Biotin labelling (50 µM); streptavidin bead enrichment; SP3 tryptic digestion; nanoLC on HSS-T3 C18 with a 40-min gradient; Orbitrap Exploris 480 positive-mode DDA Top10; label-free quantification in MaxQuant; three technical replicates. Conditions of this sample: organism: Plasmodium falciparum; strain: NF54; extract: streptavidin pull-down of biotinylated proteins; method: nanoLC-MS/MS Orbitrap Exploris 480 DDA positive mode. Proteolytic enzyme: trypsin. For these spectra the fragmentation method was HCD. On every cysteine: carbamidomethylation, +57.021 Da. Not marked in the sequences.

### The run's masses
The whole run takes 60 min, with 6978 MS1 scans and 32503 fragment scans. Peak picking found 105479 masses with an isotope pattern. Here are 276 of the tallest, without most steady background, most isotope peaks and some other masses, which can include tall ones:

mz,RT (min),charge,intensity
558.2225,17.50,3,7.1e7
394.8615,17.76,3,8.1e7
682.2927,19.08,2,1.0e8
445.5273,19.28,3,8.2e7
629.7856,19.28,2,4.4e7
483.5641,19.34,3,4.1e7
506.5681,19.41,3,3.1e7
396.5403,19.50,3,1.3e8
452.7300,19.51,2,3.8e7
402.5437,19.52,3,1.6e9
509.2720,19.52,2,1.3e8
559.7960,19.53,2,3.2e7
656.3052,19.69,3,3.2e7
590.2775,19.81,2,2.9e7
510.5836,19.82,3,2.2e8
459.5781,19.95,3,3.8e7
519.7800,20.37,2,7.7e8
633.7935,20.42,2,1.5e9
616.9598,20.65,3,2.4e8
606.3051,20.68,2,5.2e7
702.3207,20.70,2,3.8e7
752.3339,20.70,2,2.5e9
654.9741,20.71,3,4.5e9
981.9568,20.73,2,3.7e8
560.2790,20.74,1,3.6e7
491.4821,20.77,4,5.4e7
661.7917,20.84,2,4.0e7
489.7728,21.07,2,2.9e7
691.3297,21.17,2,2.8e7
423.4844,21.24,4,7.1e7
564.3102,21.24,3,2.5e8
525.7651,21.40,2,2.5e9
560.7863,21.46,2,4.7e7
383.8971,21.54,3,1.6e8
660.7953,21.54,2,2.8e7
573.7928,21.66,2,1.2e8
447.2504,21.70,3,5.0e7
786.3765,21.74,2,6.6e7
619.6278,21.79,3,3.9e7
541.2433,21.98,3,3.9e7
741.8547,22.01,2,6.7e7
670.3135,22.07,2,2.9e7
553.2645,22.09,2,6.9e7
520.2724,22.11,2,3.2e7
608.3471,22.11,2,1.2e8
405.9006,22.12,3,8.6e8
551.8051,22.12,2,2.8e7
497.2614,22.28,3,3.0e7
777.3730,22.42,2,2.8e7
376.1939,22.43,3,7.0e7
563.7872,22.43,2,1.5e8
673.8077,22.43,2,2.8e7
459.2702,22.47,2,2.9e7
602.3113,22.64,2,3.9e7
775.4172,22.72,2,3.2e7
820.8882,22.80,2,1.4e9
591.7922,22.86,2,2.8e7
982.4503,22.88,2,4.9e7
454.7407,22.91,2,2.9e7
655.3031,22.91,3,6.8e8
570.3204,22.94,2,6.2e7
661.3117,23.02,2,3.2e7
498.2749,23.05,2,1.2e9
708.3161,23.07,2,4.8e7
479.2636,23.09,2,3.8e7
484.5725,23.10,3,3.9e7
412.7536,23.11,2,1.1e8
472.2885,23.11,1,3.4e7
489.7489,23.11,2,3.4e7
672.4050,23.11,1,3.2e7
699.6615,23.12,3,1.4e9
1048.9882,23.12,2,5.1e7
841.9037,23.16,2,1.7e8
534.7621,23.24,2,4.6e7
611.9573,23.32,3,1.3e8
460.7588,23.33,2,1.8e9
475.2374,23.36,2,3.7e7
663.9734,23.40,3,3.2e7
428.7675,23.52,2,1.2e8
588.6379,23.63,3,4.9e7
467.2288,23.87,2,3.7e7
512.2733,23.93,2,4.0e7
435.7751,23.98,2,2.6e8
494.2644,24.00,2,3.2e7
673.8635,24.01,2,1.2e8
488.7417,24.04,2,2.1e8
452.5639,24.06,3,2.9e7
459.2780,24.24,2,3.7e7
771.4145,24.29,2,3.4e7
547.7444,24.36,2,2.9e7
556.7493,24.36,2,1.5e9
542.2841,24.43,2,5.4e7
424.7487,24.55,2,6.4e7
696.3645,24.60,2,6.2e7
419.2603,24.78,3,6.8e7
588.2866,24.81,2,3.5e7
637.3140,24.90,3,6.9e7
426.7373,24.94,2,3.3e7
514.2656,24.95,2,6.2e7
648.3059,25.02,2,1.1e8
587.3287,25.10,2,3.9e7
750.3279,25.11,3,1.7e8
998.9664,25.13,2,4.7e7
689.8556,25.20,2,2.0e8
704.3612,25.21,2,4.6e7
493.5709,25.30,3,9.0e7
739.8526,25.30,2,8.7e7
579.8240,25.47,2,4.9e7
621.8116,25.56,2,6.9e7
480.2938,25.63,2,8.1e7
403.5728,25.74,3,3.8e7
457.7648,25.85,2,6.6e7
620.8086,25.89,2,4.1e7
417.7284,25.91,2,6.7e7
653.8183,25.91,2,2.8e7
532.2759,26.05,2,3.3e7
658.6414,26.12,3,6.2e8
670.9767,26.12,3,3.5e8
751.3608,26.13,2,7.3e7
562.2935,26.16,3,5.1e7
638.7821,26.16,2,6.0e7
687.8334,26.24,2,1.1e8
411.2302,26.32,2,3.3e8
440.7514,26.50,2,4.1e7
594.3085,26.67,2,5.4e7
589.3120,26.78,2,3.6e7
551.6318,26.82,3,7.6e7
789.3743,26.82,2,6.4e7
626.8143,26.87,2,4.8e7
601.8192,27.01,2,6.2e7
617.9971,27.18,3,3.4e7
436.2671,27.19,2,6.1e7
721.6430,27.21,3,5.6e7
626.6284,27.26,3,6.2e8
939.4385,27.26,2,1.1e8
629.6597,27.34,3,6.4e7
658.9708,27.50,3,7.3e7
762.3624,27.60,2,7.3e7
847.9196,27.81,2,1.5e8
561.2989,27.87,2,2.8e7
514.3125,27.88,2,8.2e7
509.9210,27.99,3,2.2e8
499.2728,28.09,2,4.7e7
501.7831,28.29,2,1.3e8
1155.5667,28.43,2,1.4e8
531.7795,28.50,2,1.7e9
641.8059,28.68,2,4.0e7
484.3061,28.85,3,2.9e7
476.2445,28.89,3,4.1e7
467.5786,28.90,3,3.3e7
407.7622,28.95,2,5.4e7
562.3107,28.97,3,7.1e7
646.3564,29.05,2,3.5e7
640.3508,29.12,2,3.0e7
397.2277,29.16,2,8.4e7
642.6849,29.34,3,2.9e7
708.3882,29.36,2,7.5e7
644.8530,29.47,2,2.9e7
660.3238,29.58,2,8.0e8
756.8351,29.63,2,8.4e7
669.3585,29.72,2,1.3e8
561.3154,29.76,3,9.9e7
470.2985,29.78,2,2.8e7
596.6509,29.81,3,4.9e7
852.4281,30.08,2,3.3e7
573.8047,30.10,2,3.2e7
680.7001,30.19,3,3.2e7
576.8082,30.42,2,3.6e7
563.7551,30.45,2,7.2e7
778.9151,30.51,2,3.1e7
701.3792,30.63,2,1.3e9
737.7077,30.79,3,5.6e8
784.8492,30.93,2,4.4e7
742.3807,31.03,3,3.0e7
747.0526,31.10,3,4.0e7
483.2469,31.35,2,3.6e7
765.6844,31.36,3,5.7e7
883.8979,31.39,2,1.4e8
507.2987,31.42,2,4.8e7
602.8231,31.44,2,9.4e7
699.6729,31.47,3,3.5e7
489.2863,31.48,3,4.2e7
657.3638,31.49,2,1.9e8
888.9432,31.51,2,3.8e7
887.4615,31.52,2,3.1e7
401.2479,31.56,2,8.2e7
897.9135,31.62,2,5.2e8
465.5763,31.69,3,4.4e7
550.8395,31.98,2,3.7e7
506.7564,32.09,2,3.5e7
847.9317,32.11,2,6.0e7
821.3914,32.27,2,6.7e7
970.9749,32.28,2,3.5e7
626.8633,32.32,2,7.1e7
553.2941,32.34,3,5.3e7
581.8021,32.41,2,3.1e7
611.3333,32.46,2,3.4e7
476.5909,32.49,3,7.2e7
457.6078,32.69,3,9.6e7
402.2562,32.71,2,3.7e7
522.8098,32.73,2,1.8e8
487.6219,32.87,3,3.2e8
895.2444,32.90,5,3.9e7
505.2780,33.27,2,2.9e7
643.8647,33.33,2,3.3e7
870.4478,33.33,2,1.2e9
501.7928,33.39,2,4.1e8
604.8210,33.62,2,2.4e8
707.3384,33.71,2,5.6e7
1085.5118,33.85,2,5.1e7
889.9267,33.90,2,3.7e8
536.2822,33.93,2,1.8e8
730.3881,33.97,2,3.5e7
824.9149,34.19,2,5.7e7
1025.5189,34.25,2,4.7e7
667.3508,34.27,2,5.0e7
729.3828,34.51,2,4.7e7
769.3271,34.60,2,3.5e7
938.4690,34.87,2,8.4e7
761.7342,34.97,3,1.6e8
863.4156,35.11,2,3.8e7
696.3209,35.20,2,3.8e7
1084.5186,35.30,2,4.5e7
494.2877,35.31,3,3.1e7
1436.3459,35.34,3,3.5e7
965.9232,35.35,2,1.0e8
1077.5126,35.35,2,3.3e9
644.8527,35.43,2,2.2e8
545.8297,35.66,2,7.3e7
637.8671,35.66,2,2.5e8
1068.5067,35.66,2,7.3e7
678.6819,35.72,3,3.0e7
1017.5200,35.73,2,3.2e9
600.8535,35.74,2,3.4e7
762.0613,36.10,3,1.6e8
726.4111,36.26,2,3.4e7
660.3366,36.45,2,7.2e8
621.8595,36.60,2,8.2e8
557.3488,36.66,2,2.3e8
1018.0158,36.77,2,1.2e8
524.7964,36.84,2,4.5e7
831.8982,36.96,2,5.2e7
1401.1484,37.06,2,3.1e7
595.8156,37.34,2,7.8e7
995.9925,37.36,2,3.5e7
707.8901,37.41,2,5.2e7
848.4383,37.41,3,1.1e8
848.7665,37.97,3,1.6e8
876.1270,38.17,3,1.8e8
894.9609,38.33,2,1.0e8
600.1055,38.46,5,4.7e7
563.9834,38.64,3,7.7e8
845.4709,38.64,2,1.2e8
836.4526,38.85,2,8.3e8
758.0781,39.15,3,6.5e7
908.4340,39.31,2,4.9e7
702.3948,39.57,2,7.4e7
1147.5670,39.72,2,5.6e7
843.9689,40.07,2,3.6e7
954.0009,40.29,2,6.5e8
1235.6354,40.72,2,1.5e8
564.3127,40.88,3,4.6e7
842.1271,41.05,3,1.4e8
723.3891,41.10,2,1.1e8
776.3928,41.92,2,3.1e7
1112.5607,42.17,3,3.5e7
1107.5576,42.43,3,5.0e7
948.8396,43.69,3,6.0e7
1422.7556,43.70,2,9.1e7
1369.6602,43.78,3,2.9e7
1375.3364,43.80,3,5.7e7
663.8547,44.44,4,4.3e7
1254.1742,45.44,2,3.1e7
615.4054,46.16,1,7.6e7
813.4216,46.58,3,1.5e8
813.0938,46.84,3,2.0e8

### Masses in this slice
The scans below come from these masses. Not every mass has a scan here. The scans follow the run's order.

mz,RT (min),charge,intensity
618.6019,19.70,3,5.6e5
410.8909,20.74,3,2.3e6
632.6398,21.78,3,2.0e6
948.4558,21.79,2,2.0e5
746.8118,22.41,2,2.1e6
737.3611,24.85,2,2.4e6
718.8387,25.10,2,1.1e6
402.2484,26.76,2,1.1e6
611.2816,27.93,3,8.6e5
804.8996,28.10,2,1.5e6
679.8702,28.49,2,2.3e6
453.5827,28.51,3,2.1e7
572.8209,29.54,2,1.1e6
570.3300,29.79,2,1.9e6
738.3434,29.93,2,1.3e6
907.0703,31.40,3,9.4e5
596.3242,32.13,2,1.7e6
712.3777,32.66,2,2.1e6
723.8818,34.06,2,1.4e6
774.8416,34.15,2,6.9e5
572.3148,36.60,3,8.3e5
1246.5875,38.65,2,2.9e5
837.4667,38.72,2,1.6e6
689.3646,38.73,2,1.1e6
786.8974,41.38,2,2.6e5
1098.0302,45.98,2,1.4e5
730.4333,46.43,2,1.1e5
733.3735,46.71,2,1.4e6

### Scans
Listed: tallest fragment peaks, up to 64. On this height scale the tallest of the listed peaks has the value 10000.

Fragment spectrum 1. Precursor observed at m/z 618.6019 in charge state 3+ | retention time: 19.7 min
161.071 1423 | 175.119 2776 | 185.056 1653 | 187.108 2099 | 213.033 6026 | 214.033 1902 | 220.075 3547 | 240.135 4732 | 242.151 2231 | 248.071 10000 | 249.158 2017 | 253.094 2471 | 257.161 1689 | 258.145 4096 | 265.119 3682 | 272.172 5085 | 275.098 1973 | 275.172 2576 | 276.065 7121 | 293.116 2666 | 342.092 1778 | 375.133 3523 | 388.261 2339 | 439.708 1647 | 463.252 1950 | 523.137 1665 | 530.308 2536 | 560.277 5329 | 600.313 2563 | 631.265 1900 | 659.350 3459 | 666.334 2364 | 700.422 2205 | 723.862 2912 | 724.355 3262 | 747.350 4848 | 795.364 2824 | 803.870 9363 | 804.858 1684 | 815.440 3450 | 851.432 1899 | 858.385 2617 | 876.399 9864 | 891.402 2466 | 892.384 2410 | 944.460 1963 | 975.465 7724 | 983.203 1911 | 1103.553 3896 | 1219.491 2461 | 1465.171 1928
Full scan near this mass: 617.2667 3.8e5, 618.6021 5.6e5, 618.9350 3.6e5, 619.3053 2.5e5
Call: SCCDVEKVEEDDLQK
ID confidence: 99%
Peaks accounted for: 220.075: a2; 242.151: internal LQ; 248.071: b2; 257.161: y2-H2O; 258.145: y2-NH3; 275.172: y2; 276.065: internal CD; 375.133: internal CDV; 388.261: y3; 523.137: b4; 666.334: y11^2; 723.862: y12^2; 747.350: y6; 795.364: y13-NH3^2; 803.870: y13^2; 858.385: y7-H2O; 876.399: y7; 975.465: y8; 1103.553: y9

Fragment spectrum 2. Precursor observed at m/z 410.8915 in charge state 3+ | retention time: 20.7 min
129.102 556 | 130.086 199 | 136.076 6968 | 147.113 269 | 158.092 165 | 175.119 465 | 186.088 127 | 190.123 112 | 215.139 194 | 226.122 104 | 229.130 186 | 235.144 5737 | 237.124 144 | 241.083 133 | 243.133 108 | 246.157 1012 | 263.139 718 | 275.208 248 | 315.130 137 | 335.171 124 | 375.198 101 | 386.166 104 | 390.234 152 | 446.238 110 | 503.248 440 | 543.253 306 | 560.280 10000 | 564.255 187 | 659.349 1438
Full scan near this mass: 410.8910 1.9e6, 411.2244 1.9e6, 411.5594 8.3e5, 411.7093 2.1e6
Call: LEEENILDKK
ID confidence: 90%
Peaks accounted for: 129.102: y1-H2O; 130.086: y1-NH3; 147.113: y1; 215.139: a2; 243.133: b2; 275.208: y2; 390.234: y3

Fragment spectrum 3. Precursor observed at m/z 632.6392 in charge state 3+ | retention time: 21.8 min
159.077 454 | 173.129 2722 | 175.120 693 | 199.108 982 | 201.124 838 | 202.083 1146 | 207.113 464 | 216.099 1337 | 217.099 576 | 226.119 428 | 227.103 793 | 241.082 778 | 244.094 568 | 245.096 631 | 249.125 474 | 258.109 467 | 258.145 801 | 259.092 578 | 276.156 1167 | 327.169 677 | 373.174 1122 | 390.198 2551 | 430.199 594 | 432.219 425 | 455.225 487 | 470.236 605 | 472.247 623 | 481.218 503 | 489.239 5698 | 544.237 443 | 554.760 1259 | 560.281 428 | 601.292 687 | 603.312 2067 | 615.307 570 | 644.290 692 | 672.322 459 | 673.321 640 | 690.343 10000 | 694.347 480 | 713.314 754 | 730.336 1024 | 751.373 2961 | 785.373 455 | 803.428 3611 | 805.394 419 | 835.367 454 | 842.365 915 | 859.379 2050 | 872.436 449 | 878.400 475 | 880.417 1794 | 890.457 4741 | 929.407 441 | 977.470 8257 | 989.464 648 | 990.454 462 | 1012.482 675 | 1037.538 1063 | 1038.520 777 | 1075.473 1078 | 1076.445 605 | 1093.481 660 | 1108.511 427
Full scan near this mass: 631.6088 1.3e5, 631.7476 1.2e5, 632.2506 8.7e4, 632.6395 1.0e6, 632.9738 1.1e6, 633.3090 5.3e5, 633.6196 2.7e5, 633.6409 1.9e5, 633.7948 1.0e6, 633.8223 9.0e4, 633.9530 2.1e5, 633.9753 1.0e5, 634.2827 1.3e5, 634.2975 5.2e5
Call: TNKQEEEFSISNVNEK
ID confidence: 99%
Peaks accounted for: 173.129: internal SI-CO; 201.124: internal SI; 202.083: internal SN; 216.099: b2; 241.082: internal EE-H2O; 244.094: internal NE; 258.109: internal QE; 258.145: y2-H2O; 259.092: internal EE; 276.156: y2; 327.169: b3-NH3; 373.174: y3-NH3; 390.198: y3; 430.199: b7^2; 455.225: b4-NH3; 472.247: b4; 601.292: b5; 603.312: y5; 672.322: y6-H2O; 673.321: y6-NH3; 690.343: y6; 713.314: b6-NH3; 730.336: b6; 803.428: y7; 842.365: b7-NH3; 859.379: b7; 872.436: y8-H2O; 890.457: y8; 1037.538: y9; 1075.473: b9-H2O; 1076.445: b9-NH3; 1093.481: b9

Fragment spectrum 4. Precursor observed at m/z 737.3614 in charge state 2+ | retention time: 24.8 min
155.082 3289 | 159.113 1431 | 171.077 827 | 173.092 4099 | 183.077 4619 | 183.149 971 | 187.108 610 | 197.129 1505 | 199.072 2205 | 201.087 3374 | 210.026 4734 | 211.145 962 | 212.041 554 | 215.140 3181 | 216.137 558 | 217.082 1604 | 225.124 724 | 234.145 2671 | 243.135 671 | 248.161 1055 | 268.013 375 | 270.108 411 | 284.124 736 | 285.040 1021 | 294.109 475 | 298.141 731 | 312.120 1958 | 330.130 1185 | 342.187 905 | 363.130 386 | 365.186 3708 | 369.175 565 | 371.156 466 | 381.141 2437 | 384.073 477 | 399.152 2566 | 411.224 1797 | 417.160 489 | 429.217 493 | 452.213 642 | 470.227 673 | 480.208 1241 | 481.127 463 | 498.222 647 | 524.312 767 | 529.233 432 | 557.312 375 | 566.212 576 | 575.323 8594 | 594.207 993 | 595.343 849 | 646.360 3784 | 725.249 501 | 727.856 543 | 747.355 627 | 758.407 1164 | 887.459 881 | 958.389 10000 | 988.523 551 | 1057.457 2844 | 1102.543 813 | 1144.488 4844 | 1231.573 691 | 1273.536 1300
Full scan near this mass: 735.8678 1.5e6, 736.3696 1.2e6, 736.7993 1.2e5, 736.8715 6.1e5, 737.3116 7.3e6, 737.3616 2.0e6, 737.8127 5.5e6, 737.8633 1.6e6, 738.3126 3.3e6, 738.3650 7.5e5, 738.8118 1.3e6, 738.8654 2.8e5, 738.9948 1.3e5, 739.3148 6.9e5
Call: ELENTEYAIYTK
ID confidence: 90%
Peaks accounted for: 215.140: a2; 225.124: b2-H2O; 243.135: b2; 248.161: y2; 411.224: y3; 524.312: y4; 595.343: y5; 758.407: y6; 887.459: y7; 1102.543: y9; 1231.573: y10

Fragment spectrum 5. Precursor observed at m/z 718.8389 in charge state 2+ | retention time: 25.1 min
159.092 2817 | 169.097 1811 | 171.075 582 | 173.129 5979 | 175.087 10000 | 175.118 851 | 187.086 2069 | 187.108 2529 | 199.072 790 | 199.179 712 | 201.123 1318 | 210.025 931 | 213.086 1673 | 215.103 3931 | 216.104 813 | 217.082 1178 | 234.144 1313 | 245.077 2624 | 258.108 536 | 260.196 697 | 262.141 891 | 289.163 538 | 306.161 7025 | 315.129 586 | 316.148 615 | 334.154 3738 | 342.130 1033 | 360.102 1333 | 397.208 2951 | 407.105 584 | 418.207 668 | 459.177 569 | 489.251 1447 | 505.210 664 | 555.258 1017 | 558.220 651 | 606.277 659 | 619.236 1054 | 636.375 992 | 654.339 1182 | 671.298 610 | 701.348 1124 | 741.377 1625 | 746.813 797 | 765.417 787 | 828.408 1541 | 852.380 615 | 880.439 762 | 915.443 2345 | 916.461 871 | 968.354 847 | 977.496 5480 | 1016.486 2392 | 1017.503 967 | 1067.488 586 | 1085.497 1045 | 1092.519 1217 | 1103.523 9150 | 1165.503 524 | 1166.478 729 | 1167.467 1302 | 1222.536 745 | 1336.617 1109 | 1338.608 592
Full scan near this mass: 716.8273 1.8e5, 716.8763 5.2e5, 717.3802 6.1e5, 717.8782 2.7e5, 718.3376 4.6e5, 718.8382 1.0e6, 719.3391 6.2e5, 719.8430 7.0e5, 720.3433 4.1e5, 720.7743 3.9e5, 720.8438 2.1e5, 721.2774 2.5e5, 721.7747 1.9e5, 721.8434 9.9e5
Call: FWSTSSSGSIYSK
ID confidence: 99%
Peaks accounted for: 159.092: imm W; 234.144: y2; 306.161: a2; 316.148: b2-H2O; 334.154: b2; 397.208: y3; 654.339: y6; 741.377: y7; 828.408: y8; 915.443: y9; 1016.486: y10; 1103.523: y11

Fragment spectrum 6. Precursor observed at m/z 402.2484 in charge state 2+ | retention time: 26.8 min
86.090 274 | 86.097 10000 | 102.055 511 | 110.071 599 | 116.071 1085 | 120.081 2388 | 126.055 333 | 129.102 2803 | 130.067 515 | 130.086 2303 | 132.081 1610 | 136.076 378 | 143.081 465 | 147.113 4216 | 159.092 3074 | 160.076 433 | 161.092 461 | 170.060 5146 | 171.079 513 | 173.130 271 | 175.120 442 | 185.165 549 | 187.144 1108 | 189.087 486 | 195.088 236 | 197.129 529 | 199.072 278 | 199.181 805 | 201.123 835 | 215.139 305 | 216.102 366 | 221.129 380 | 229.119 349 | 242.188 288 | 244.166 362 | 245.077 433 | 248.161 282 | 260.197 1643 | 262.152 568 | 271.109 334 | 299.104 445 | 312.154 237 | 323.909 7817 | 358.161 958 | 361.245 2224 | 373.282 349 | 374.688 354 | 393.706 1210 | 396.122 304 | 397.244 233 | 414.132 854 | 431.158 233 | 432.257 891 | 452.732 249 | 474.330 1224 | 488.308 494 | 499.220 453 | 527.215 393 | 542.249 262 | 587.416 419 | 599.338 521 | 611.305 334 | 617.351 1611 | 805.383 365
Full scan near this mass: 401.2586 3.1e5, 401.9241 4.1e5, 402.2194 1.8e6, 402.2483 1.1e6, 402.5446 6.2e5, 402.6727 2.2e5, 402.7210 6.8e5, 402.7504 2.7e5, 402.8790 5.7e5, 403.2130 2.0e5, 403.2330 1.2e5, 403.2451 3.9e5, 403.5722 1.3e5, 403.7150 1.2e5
Call: ESLITLK
ID confidence: 99%
Peaks accounted for: 86.097: imm L/I; 102.055: a1; 129.102: y1-H2O; 130.086: y1-NH3; 147.113: y1; 189.087: a2; 199.072: b2-H2O; 242.188: y2-H2O; 260.197: y2; 312.154: b3-H2O; 361.245: y3; 474.330: y4; 587.416: y5

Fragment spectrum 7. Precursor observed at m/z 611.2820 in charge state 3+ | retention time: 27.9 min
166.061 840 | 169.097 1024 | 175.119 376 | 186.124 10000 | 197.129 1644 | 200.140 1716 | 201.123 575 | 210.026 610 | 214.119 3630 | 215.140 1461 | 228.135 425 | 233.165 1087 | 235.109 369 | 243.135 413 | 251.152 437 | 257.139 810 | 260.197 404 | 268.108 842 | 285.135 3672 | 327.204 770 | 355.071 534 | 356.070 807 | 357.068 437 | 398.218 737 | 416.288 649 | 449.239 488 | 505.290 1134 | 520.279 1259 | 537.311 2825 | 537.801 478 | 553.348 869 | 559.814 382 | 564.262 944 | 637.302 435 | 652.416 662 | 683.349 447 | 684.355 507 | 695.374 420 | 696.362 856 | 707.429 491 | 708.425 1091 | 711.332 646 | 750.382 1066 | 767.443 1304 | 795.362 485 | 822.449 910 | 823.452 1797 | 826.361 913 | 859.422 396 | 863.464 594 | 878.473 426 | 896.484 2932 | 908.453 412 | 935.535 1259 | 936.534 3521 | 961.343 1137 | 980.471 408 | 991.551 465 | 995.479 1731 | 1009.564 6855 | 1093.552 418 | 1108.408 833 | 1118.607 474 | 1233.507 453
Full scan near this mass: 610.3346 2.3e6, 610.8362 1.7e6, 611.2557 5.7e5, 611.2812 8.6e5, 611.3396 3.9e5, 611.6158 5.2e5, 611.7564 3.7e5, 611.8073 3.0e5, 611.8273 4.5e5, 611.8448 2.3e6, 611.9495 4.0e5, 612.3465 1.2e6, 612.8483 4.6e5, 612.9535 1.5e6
Call: EIDLKDYEDFDNSTK
ID confidence: 90%
Peaks accounted for: 215.140: a2; 243.135: b2; 449.239: y4; 564.262: y5; 696.362: b6-H2O; 711.332: y6; 795.362: y13^2; 826.361: y7; 859.422: b7-H2O; 1233.507: y10
Further peaks fit a co-eluting peptide: NVLEDVHGVLK/2 at m/z 611.84, with 214.119: b2; 260.197: y2; 327.204: b3; 416.288: y4; 553.348: y5; 652.416: y6; 767.443: y7; 896.484: y8

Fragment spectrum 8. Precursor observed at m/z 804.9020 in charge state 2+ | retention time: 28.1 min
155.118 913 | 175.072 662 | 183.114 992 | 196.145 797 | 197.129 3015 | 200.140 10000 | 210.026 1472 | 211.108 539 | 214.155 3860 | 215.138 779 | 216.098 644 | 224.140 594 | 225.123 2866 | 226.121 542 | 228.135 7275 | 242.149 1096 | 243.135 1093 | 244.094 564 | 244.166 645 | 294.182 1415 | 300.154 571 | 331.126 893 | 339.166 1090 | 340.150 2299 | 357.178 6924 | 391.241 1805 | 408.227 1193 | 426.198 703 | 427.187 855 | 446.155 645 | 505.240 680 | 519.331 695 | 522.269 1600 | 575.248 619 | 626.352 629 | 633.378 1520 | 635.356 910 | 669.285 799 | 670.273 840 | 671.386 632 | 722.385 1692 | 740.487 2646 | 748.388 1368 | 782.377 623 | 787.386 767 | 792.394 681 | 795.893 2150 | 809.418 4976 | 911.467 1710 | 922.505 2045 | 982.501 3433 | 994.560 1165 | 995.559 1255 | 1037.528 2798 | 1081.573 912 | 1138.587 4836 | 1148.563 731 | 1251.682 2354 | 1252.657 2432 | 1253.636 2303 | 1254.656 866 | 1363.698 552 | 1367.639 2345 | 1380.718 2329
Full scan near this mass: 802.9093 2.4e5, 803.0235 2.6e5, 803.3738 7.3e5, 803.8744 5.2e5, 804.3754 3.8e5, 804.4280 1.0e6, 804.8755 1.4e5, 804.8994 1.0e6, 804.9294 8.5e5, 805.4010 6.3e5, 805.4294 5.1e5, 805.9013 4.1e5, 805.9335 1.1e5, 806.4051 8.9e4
Call: QLDSQDISSLNNFK
ID confidence: 99%
Peaks accounted for: 175.072: internal SS; 214.155: a2; 216.098: internal SQ; 224.140: b2-H2O; 225.123: b2-NH3; 242.149: b2; 244.094: internal QD; 294.182: y2; 331.126: internal DSQ; 339.166: b3-H2O; 340.150: b3-NH3; 357.178: b3; 408.227: y3; 426.198: b4-H2O; 427.187: b4-NH3; 446.155: internal DSQD; 505.240: y4-NH3; 522.269: y4; 635.356: y5; 669.285: b6-H2O; 670.273: b6-NH3; 722.385: y6; 782.377: b7-H2O; 792.394: y7-NH3; 795.893: p-H2O^2; 809.418: y7; 922.505: y8; 1037.528: y9; 1148.563: y10-NH3; 1367.639: y12
Further peaks fit a co-eluting peptide: NIEIGVAYDNKPFK/2 at m/z 804.43, with 228.135: b2; 519.331: y4; 626.352: b6; 633.378: y5; 911.467: y7; 982.501: y8; 1081.573: y9; 1138.587: y10; 1251.682: y11; 1380.718: y12

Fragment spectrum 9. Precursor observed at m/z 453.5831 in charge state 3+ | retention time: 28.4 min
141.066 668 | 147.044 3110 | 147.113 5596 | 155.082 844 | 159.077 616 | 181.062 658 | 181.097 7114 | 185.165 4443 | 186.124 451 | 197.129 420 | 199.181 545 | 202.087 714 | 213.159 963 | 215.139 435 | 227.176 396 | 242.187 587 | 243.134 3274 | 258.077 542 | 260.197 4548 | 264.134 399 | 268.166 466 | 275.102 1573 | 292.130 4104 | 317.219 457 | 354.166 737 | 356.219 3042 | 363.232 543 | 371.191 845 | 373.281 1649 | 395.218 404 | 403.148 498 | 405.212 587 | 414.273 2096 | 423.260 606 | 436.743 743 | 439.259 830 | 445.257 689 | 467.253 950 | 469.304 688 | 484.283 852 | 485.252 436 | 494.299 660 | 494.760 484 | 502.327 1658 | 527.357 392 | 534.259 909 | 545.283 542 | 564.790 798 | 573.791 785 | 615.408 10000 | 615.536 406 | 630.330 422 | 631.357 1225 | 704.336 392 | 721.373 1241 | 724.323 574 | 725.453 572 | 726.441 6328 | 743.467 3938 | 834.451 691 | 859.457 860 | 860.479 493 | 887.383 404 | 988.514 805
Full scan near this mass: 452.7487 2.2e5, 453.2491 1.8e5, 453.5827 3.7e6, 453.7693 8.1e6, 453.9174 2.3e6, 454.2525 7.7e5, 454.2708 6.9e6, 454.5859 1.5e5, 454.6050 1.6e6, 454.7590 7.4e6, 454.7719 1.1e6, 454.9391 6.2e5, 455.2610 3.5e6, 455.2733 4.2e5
Call: VLGTEDLHAYLK
ID confidence: 99%
Peaks accounted for: 147.113: y1; 185.165: a2; 213.159: b2; 242.187: a3; 260.197: y2; 403.148: internal GTED; 423.260: y3; 485.252: internal LHAY; 494.299: y4; 494.760: y8^2; 545.283: y9^2; 564.790: y10-H2O^2; 573.791: y10^2; 630.330: y11^2; 631.357: y5; 859.457: y7; 988.514: y8

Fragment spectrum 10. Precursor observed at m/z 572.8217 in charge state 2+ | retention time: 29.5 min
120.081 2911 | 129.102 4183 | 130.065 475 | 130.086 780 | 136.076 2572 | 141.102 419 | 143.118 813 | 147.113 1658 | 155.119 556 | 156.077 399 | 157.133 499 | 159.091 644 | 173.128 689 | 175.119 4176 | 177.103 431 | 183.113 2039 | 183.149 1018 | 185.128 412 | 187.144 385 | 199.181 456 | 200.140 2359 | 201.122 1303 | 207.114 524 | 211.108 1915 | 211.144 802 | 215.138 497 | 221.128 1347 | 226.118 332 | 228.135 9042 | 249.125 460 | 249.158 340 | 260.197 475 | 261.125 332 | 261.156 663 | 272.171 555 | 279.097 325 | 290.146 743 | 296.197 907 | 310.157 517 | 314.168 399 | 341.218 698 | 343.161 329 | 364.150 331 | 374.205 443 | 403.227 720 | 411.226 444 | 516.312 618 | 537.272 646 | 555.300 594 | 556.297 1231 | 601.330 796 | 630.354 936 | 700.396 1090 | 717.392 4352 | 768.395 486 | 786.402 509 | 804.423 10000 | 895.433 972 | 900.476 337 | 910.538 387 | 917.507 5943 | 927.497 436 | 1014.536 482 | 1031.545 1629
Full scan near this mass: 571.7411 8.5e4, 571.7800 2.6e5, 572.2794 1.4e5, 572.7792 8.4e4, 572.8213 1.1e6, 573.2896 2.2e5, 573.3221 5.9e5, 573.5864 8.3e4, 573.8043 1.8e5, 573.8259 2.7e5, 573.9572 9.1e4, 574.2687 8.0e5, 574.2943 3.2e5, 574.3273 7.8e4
Call: LNISSNLLDR
ID confidence: 99%
Peaks accounted for: 173.128: internal IS-CO; 175.119: y1; 183.113: internal IS-H2O; 200.140: a2; 201.122: internal IS; 211.108: b2-NH3; 228.135: b2; 290.146: y2; 341.218: b3; 403.227: y3; 411.226: b4-NH3; 516.312: y4; 630.354: y5; 717.392: y6; 804.423: y7; 900.476: y8-NH3; 917.507: y8; 1031.545: y9

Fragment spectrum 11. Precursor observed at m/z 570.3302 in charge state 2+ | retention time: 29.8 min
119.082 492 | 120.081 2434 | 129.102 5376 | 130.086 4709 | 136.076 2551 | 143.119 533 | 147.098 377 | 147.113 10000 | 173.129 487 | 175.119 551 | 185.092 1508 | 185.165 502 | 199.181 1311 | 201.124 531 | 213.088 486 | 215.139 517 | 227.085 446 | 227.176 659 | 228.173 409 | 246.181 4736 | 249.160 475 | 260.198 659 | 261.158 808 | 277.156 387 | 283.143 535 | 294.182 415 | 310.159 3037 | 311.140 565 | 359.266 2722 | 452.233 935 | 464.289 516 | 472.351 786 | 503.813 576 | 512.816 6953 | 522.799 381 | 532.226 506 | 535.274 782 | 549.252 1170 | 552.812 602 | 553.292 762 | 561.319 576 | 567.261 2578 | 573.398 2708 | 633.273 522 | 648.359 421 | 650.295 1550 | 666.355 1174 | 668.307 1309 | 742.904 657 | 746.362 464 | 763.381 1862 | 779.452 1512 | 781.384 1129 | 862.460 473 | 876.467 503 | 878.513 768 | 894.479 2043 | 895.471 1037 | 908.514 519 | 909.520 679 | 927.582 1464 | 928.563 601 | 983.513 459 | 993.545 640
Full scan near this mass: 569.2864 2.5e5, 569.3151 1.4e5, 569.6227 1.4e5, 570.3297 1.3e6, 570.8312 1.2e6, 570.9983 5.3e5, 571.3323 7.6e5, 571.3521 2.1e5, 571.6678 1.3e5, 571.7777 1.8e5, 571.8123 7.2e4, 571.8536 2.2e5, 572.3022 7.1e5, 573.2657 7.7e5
Call: DPK(bio)TILVK
ID confidence: 90%
Peaks accounted for: 129.102: y1-H2O; 130.086: y1-NH3; 147.113: y1; 185.092: a2; 199.181: internal IL-CO; 213.088: b2; 215.139: internal TI; 227.176: internal IL; 228.173: y2-H2O; 246.181: y2; 359.266: y3; 452.233: internal PK(bio); 464.289: y6^2; 472.351: y4; 503.813: y7-H2O^2; 512.816: y7^2; 549.252: b3-H2O; 561.319: p-H2O^2; 567.261: b3; 573.398: y5; 650.295: b4-H2O; 668.307: b4; 763.381: b5-H2O; 779.452: internal PK(bio)TIL; 876.467: b6-H2O; 878.513: internal PK(bio)TILV; 894.479: b6; 993.545: b7

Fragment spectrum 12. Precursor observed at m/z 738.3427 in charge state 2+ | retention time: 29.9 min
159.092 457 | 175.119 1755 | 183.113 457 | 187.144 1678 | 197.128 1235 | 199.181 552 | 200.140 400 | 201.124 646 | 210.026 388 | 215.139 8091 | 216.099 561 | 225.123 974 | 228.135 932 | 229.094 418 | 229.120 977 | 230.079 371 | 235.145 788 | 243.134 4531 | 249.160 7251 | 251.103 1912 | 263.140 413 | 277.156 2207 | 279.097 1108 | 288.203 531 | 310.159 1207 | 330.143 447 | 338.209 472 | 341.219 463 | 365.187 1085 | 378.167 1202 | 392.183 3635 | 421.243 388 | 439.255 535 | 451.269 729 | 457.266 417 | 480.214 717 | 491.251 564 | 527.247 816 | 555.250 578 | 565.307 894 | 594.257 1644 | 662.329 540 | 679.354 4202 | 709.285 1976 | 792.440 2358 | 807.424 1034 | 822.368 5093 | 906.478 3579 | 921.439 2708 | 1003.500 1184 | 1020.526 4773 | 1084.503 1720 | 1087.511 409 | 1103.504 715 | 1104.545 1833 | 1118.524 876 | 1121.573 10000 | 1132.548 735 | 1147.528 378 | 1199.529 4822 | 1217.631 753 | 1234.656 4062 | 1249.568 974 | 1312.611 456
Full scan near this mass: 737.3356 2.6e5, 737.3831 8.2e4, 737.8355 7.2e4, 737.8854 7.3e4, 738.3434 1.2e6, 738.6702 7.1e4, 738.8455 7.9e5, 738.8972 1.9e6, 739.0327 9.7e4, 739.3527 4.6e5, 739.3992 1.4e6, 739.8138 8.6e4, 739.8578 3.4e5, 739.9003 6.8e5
Call: YLDYVLDNDSMK
ID confidence: 99%
Peaks accounted for: 249.160: a2; 277.156: b2; 365.187: y3; 378.167: internal DYV; 392.183: b3; 480.214: y4; 491.251: internal LDYV; 555.250: b4; 594.257: y5; 709.285: y6; 822.368: y7; 921.439: y8; 1084.503: y9; 1199.529: y10; 1312.611: y11
Further peaks fit a co-eluting peptide: EIITNNINNYIR/2 at m/z 738.90, with 175.119: y1; 243.134: b2; 288.203: y2; 451.269: y3; 457.266: b4; 565.307: y4; 679.354: y5; 792.440: y6; 906.478: y7; 1020.526: y8; 1121.573: y9; 1234.656: y10

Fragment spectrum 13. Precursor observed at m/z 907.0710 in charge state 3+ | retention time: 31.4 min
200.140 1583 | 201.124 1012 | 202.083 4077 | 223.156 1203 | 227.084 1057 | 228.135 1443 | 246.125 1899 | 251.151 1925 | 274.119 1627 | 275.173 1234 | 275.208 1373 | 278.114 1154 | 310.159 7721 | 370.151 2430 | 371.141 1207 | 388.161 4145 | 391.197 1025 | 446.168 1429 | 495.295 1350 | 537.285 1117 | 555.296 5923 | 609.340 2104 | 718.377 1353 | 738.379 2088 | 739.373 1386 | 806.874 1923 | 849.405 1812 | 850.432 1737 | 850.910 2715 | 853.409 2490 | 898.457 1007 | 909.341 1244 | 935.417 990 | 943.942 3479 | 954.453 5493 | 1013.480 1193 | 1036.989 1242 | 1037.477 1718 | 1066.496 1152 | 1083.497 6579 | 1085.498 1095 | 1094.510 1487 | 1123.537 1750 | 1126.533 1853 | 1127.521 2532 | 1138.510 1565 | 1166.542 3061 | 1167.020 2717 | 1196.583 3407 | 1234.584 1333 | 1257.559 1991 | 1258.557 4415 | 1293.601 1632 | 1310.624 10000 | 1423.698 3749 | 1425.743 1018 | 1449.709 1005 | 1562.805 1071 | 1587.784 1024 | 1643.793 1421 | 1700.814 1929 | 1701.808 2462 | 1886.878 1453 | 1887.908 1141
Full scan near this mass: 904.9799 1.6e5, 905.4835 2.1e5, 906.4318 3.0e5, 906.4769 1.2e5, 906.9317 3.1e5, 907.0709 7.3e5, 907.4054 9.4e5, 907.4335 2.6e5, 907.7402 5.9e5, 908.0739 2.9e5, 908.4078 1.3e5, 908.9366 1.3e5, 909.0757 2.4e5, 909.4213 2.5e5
Call: NSWGSDWGEGGYINLETDENGYKK
ID confidence: 99%
Peaks accounted for: 200.140: internal IN-CO; 202.083: b2; 228.135: internal IN; 246.125: internal SW-CO; 274.119: internal SW; 275.208: y2; 278.114: internal GGY; 370.151: b3-H2O; 388.161: b3; 391.197: internal YIN; 446.168: internal WGSD; 495.295: y4; 609.340: y5; 738.379: y6; 850.910: y15^2; 853.409: y7; 943.942: y17^2; 954.453: y8; 1036.989: y18^2; 1083.497: y9; 1085.498: y19-H2O^2; 1196.583: y10; 1293.601: y11-NH3; 1310.624: y11; 1423.698: y12; 1643.793: y14; 1700.814: y15; 1701.808: y15 iso1; 1886.878: y17

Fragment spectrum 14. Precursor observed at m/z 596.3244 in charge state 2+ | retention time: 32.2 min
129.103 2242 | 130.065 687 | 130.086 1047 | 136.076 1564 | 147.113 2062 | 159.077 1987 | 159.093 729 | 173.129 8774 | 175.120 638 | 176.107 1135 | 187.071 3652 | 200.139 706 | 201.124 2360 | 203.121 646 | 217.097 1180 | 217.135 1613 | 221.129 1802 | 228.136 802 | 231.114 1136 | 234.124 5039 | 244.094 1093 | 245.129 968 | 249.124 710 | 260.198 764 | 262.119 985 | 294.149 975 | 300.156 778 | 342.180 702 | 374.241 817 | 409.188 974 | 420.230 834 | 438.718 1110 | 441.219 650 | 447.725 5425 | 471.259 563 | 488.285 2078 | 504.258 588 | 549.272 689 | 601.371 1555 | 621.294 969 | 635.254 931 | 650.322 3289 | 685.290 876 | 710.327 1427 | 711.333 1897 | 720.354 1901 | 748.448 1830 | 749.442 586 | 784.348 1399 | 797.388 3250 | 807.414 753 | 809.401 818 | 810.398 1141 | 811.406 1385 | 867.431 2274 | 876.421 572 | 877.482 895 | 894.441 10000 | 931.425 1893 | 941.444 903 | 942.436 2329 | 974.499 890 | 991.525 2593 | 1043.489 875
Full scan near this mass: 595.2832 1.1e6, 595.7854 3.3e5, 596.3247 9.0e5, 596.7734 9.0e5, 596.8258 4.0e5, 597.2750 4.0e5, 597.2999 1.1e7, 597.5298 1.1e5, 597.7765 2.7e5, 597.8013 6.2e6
Call: SLNEFINNLK
ID confidence: 99%
Peaks accounted for: 129.103: y1-H2O; 130.086: y1-NH3; 147.113: y1; 173.129: a2; 201.124: b2; 260.198: y2; 342.180: internal INN; 374.241: y3; 471.259: y4-NH3; 488.285: y4; 601.371: y5; 877.482: y7; 974.499: y8-NH3; 991.525: y8
Further peaks fit a co-eluting peptide: DALPFTECLK/2 at m/z 597.30, with 187.071: b2; 300.156: b3; 420.230: y3; 549.272: y4; 650.322: y5; 797.388: y6; 894.441: y7

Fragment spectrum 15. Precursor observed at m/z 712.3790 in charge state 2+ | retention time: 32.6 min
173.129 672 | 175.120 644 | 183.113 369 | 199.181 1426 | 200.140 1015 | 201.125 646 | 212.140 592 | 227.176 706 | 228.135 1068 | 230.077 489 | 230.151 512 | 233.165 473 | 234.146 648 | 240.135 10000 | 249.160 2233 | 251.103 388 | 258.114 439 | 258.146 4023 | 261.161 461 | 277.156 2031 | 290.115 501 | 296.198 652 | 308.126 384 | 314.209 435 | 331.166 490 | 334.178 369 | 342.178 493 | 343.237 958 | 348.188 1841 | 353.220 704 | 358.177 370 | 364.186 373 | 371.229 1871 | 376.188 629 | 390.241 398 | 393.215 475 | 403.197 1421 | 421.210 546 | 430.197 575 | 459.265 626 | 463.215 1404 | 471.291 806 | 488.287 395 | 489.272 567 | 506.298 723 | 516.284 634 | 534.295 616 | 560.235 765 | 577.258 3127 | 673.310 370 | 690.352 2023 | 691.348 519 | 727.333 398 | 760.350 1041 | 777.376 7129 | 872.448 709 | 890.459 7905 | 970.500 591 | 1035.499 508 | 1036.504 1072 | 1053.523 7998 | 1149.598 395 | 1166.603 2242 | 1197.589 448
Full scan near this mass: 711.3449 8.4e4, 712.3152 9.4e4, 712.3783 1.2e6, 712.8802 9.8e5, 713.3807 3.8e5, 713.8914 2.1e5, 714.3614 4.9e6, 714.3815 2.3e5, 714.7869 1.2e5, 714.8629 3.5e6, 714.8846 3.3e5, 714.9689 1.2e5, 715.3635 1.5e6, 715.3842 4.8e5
Call: GSILYLSLNDNSK
ID confidence: 99%
Peaks accounted for: 173.129: internal SI-CO; 183.113: internal SI-H2O; 199.181: internal IL-CO; 200.140: internal LN-CO; 201.125: internal SI; 227.176: internal IL; 228.135: internal LN; 230.077: internal ND; 230.151: a3; 234.146: y2; 240.135: b3-H2O; 249.160: internal LY-CO; 258.146: b3; 277.156: internal LY; 296.198: internal SIL-H2O; 314.209: internal SIL; 331.166: y3-NH3; 343.237: a4; 348.188: y3; 353.220: b4-H2O; 364.186: internal YLS; 371.229: b4; 390.241: internal ILY; 430.197: internal SLND; 463.215: y4; 506.298: a5; 516.284: b5-H2O; 534.295: b5; 560.235: y5-NH3; 577.258: y5; 673.310: y6-NH3; 760.350: y7-NH3; 777.376: y7; 872.448: y8-H2O; 890.459: y8; 1036.504: y9-NH3; 1053.523: y9; 1166.603: y10

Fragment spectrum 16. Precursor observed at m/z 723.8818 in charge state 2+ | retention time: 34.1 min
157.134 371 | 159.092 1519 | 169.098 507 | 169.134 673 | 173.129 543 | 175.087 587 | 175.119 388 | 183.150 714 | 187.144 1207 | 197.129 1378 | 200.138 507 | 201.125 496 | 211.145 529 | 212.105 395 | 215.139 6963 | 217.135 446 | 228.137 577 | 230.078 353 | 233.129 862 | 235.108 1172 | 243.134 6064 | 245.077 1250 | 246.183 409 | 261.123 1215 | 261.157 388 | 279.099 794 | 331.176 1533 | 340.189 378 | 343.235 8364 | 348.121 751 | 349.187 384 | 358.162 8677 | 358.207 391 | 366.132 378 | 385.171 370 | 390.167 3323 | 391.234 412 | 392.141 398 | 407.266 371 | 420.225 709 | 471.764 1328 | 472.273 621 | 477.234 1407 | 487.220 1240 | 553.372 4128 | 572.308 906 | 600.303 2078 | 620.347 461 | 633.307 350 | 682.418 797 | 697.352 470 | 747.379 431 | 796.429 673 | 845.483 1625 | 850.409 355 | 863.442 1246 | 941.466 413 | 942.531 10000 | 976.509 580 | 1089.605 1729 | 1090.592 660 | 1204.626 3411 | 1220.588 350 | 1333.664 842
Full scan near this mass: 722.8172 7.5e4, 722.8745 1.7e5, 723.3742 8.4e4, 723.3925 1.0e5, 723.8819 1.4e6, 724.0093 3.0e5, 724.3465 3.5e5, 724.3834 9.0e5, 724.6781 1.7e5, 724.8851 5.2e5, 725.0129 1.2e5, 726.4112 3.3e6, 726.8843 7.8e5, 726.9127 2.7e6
Call: LEDFPYEPIPVK
ID confidence: 99%
Peaks accounted for: 169.134: internal PV-CO; 183.150: internal PI-CO; 197.129: internal PV; 211.145: internal PI; 215.139: a2; 233.129: internal PY-CO; 243.134: b2; 245.077: internal ED; 246.183: y2; 261.123: internal PY; 340.189: internal EPI; 343.235: y3; 358.162: b3; 390.167: internal PYE; 407.266: internal PIPV; 471.764: y8^2; 487.220: b4-H2O; 553.372: y5; 600.303: internal PYEPI; 682.418: y6; 697.352: internal PYEPIP; 845.483: y7; 942.531: y8; 1089.605: y9; 1204.626: y10; 1333.664: y11

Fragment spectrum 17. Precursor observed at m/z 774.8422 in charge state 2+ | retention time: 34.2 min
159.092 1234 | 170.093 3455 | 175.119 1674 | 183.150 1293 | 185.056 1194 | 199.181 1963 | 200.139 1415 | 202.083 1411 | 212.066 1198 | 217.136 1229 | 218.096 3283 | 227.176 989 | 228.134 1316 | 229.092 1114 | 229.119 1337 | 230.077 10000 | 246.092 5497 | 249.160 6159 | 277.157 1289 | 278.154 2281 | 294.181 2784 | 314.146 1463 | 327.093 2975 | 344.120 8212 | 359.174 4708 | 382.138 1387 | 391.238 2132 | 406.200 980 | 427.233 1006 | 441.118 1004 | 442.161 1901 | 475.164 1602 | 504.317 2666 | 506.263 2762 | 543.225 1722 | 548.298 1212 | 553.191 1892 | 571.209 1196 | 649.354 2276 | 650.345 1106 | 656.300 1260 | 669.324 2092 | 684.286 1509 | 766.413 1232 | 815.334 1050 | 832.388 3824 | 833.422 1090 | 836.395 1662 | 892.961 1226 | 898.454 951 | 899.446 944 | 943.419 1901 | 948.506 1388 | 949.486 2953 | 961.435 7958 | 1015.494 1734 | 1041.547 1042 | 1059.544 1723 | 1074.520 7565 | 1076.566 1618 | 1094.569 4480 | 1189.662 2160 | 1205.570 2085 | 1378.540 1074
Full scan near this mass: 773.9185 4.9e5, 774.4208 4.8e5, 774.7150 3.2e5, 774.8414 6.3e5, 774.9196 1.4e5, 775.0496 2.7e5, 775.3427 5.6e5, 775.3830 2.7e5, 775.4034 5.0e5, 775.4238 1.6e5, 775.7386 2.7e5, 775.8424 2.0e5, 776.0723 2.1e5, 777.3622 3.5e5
Call: DNNMIEYYDLMK
ID confidence: 99%
Peaks accounted for: 202.083: a2; 212.066: b2-H2O; 230.077: b2; 278.154: y2; 327.093: b3-NH3; 344.120: b3; 359.174: internal NMI; 391.238: y3; 406.200: internal IEY; 442.161: internal YYD; 475.164: b4; 506.263: y4; 669.324: y5; 832.388: y6; 943.419: y7-H2O; 961.435: y7; 1074.520: y8; 1205.570: y9

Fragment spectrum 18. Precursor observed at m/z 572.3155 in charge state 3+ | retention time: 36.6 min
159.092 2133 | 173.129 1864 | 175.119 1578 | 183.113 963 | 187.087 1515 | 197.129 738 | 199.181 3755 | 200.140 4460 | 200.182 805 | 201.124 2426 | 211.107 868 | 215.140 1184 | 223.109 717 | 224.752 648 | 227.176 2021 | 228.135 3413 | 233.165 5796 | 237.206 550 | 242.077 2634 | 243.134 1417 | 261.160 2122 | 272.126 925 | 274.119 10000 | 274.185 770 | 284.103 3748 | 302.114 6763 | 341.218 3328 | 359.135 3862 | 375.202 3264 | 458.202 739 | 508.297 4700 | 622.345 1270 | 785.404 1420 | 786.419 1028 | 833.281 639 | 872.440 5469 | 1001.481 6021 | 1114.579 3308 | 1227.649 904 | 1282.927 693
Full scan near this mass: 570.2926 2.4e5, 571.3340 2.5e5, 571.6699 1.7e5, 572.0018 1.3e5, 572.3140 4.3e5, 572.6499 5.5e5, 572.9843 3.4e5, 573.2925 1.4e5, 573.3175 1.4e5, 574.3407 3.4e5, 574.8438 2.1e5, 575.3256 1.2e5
Call: FLNLLIESYNPHVR
ID confidence: 99%
Peaks accounted for: 175.119: y1; 233.165: a2; 261.160: b2; 274.185: y2; 341.218: internal LNL; 375.202: b3; 508.297: y4; 622.345: y5; 785.404: y6; 872.440: y7; 1001.481: y8; 1114.579: y9; 1227.649: y10

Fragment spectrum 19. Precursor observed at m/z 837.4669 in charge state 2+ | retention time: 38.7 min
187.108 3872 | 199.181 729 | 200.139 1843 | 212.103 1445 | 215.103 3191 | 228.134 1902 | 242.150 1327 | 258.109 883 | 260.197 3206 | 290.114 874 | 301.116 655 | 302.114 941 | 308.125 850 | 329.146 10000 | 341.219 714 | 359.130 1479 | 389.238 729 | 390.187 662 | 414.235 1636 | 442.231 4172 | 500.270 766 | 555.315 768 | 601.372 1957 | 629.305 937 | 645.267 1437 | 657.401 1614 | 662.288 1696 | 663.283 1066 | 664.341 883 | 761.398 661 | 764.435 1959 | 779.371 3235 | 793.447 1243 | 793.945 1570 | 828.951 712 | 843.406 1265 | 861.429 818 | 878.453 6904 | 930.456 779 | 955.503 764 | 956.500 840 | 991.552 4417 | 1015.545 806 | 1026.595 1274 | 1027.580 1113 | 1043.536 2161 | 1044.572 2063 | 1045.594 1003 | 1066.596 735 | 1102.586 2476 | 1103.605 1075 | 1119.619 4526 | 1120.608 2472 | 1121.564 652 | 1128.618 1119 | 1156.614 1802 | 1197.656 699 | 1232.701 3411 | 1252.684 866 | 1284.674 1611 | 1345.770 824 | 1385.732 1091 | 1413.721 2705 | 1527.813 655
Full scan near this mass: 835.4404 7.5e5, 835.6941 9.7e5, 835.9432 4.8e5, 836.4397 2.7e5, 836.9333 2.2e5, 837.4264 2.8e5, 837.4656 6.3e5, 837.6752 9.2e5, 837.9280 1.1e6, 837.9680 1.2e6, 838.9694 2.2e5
Call: DVNLLQLNYGGNLIK
ID confidence: 99%
Peaks accounted for: 187.108: a2; 200.139: internal NL-CO; 215.103: b2; 228.134: internal NL; 242.150: internal LQ; 260.197: y2; 329.146: b3; 341.219: internal NLL; 414.235: a4; 442.231: b4; 555.315: b5; 601.372: y6; 764.435: y7; 828.951: p-NH3^2; 991.552: y9; 1102.586: y10-NH3; 1119.619: y10; 1232.701: y11; 1527.813: b14

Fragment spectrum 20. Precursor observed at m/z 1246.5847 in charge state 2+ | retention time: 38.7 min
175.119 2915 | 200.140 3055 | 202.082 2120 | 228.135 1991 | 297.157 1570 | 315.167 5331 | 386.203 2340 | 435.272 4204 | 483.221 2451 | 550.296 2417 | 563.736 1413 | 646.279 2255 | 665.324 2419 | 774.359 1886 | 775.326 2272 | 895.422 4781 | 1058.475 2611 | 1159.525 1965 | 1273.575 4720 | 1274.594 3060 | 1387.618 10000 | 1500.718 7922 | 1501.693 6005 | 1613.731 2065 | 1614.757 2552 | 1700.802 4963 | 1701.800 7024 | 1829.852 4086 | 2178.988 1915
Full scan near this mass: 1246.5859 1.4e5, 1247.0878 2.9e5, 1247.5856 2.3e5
Call: NSLANYESLLNNTYTEDDFIR
ID confidence: 99%
Peaks accounted for: 175.119: y1; 200.140: internal LN-CO; 202.082: b2; 228.135: internal LN; 297.157: b3-H2O; 315.167: b3; 386.203: b4; 435.272: y3; 483.221: b5-NH3; 550.296: y4; 646.279: b6-NH3; 665.324: y5; 775.326: b7-NH3; 895.422: y7; 1058.475: y8; 1159.525: y9; 1273.575: y10; 1387.618: y11; 1500.718: y12; 1700.802: y14; 1701.800: y14 iso1; 1829.852: y15

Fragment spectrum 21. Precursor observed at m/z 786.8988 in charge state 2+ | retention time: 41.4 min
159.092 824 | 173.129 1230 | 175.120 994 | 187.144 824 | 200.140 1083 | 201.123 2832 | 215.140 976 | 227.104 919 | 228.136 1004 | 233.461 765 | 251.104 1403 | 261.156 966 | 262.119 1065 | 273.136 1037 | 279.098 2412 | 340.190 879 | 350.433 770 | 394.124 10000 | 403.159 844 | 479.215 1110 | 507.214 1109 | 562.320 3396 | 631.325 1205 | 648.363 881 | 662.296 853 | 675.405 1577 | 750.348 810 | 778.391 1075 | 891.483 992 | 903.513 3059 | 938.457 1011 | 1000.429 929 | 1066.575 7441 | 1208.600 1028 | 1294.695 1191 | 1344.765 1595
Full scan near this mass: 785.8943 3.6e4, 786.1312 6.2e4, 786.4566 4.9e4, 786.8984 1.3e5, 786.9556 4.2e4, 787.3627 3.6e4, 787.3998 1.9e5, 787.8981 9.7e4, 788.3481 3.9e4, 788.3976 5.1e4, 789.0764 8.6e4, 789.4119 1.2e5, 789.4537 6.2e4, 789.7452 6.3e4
Call: YDDIYDIITNSIK
ID confidence: 99%
Peaks accounted for: 173.129: internal SI-CO; 187.144: internal IT-CO; 201.123: internal SI; 215.140: internal IT; 251.104: a2; 279.098: b2; 394.124: b3; 479.215: a4; 507.214: b4; 562.320: y5; 675.405: y6; 778.391: p-NH3^2; 903.513: y8; 1066.575: y9; 1294.695: y11

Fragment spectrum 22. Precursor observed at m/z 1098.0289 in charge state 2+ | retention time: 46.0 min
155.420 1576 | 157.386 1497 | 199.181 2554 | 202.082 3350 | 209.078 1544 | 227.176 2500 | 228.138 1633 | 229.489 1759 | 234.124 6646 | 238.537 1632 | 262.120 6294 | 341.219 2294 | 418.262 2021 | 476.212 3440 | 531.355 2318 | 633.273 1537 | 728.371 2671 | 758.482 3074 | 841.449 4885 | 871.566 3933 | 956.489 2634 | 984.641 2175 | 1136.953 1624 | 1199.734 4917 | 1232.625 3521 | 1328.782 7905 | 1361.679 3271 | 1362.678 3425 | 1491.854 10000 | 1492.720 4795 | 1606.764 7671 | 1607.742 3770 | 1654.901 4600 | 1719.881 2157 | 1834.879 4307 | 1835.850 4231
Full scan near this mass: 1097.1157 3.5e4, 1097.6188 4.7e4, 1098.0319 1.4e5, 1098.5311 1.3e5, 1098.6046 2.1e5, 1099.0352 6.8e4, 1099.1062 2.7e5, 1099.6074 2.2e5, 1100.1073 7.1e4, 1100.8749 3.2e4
Call: NFVDINMEYLDLYNYIR
ID confidence: 99%
Peaks accounted for: 234.124: a2; 262.120: b2; 476.212: b4; 728.371: y5; 841.449: y6; 956.489: y7; 1232.625: y9; 1361.679: y10; 1362.678: y10 iso1; 1492.720: y11; 1606.764: y12; 1834.879: y14
Further peaks fit a co-eluting peptide: LLNSNYYETNIINILGTIK/2 at m/z 1098.61, with 227.176: b2; 341.219: b3; 531.355: y5; 758.482: y7; 871.566: y8; 1199.734: y11; 1328.782: y12; 1491.854: y13; 1654.901: y14

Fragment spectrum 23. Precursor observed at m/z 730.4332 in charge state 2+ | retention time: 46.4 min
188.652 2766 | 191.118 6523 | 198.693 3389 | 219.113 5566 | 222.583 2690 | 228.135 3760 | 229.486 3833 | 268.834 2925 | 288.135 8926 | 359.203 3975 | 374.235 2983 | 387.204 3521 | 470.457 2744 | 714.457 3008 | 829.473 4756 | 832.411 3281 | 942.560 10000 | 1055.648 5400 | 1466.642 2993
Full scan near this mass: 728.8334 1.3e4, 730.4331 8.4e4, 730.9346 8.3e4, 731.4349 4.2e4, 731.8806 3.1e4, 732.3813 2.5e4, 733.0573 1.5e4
Call: AFSVIIDNLLNLK
ID confidence: 99%
Peaks accounted for: 191.118: a2; 219.113: b2; 228.135: internal NL; 288.135: b3-H2O; 374.235: y3; 387.204: b4-H2O; 714.457: y6; 829.473: y7; 942.560: y8; 1055.648: y9

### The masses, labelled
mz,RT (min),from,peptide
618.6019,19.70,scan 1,SCCDVEKVEEDDLQK
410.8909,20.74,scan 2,LEEENILDKK
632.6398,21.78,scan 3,TNKQEEEFSISNVNEK
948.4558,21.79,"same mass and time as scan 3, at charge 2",TNKQEEEFSISNVNEK
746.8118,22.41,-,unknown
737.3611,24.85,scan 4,ELENTEYAIYTK
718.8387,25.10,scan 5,FWSTSSSGSIYSK
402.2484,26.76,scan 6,ESLITLK
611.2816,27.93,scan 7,EIDLKDYEDFDNSTK
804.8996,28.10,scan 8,QLDSQDISSLNNFK
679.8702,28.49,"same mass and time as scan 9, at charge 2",VLGTEDLHAYLK
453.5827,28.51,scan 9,VLGTEDLHAYLK
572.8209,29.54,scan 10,LNISSNLLDR
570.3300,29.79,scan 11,DPK(bio)TILVK
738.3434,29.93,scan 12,YLDYVLDNDSMK
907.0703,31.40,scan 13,NSWGSDWGEGGYINLETDENGYKK
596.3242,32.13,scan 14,SLNEFINNLK
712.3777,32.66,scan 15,GSILYLSLNDNSK
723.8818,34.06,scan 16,LEDFPYEPIPVK
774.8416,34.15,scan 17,DNNMIEYYDLMK
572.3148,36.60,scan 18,FLNLLIESYNPHVR
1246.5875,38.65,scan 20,NSLANYESLLNNTYTEDDFIR
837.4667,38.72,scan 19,DVNLLQLNYGGNLIK
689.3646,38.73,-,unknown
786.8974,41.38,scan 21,YDDIYDIITNSIK
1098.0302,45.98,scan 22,NFVDINMEYLDLYNYIR
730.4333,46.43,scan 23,AFSVIIDNLLNLK
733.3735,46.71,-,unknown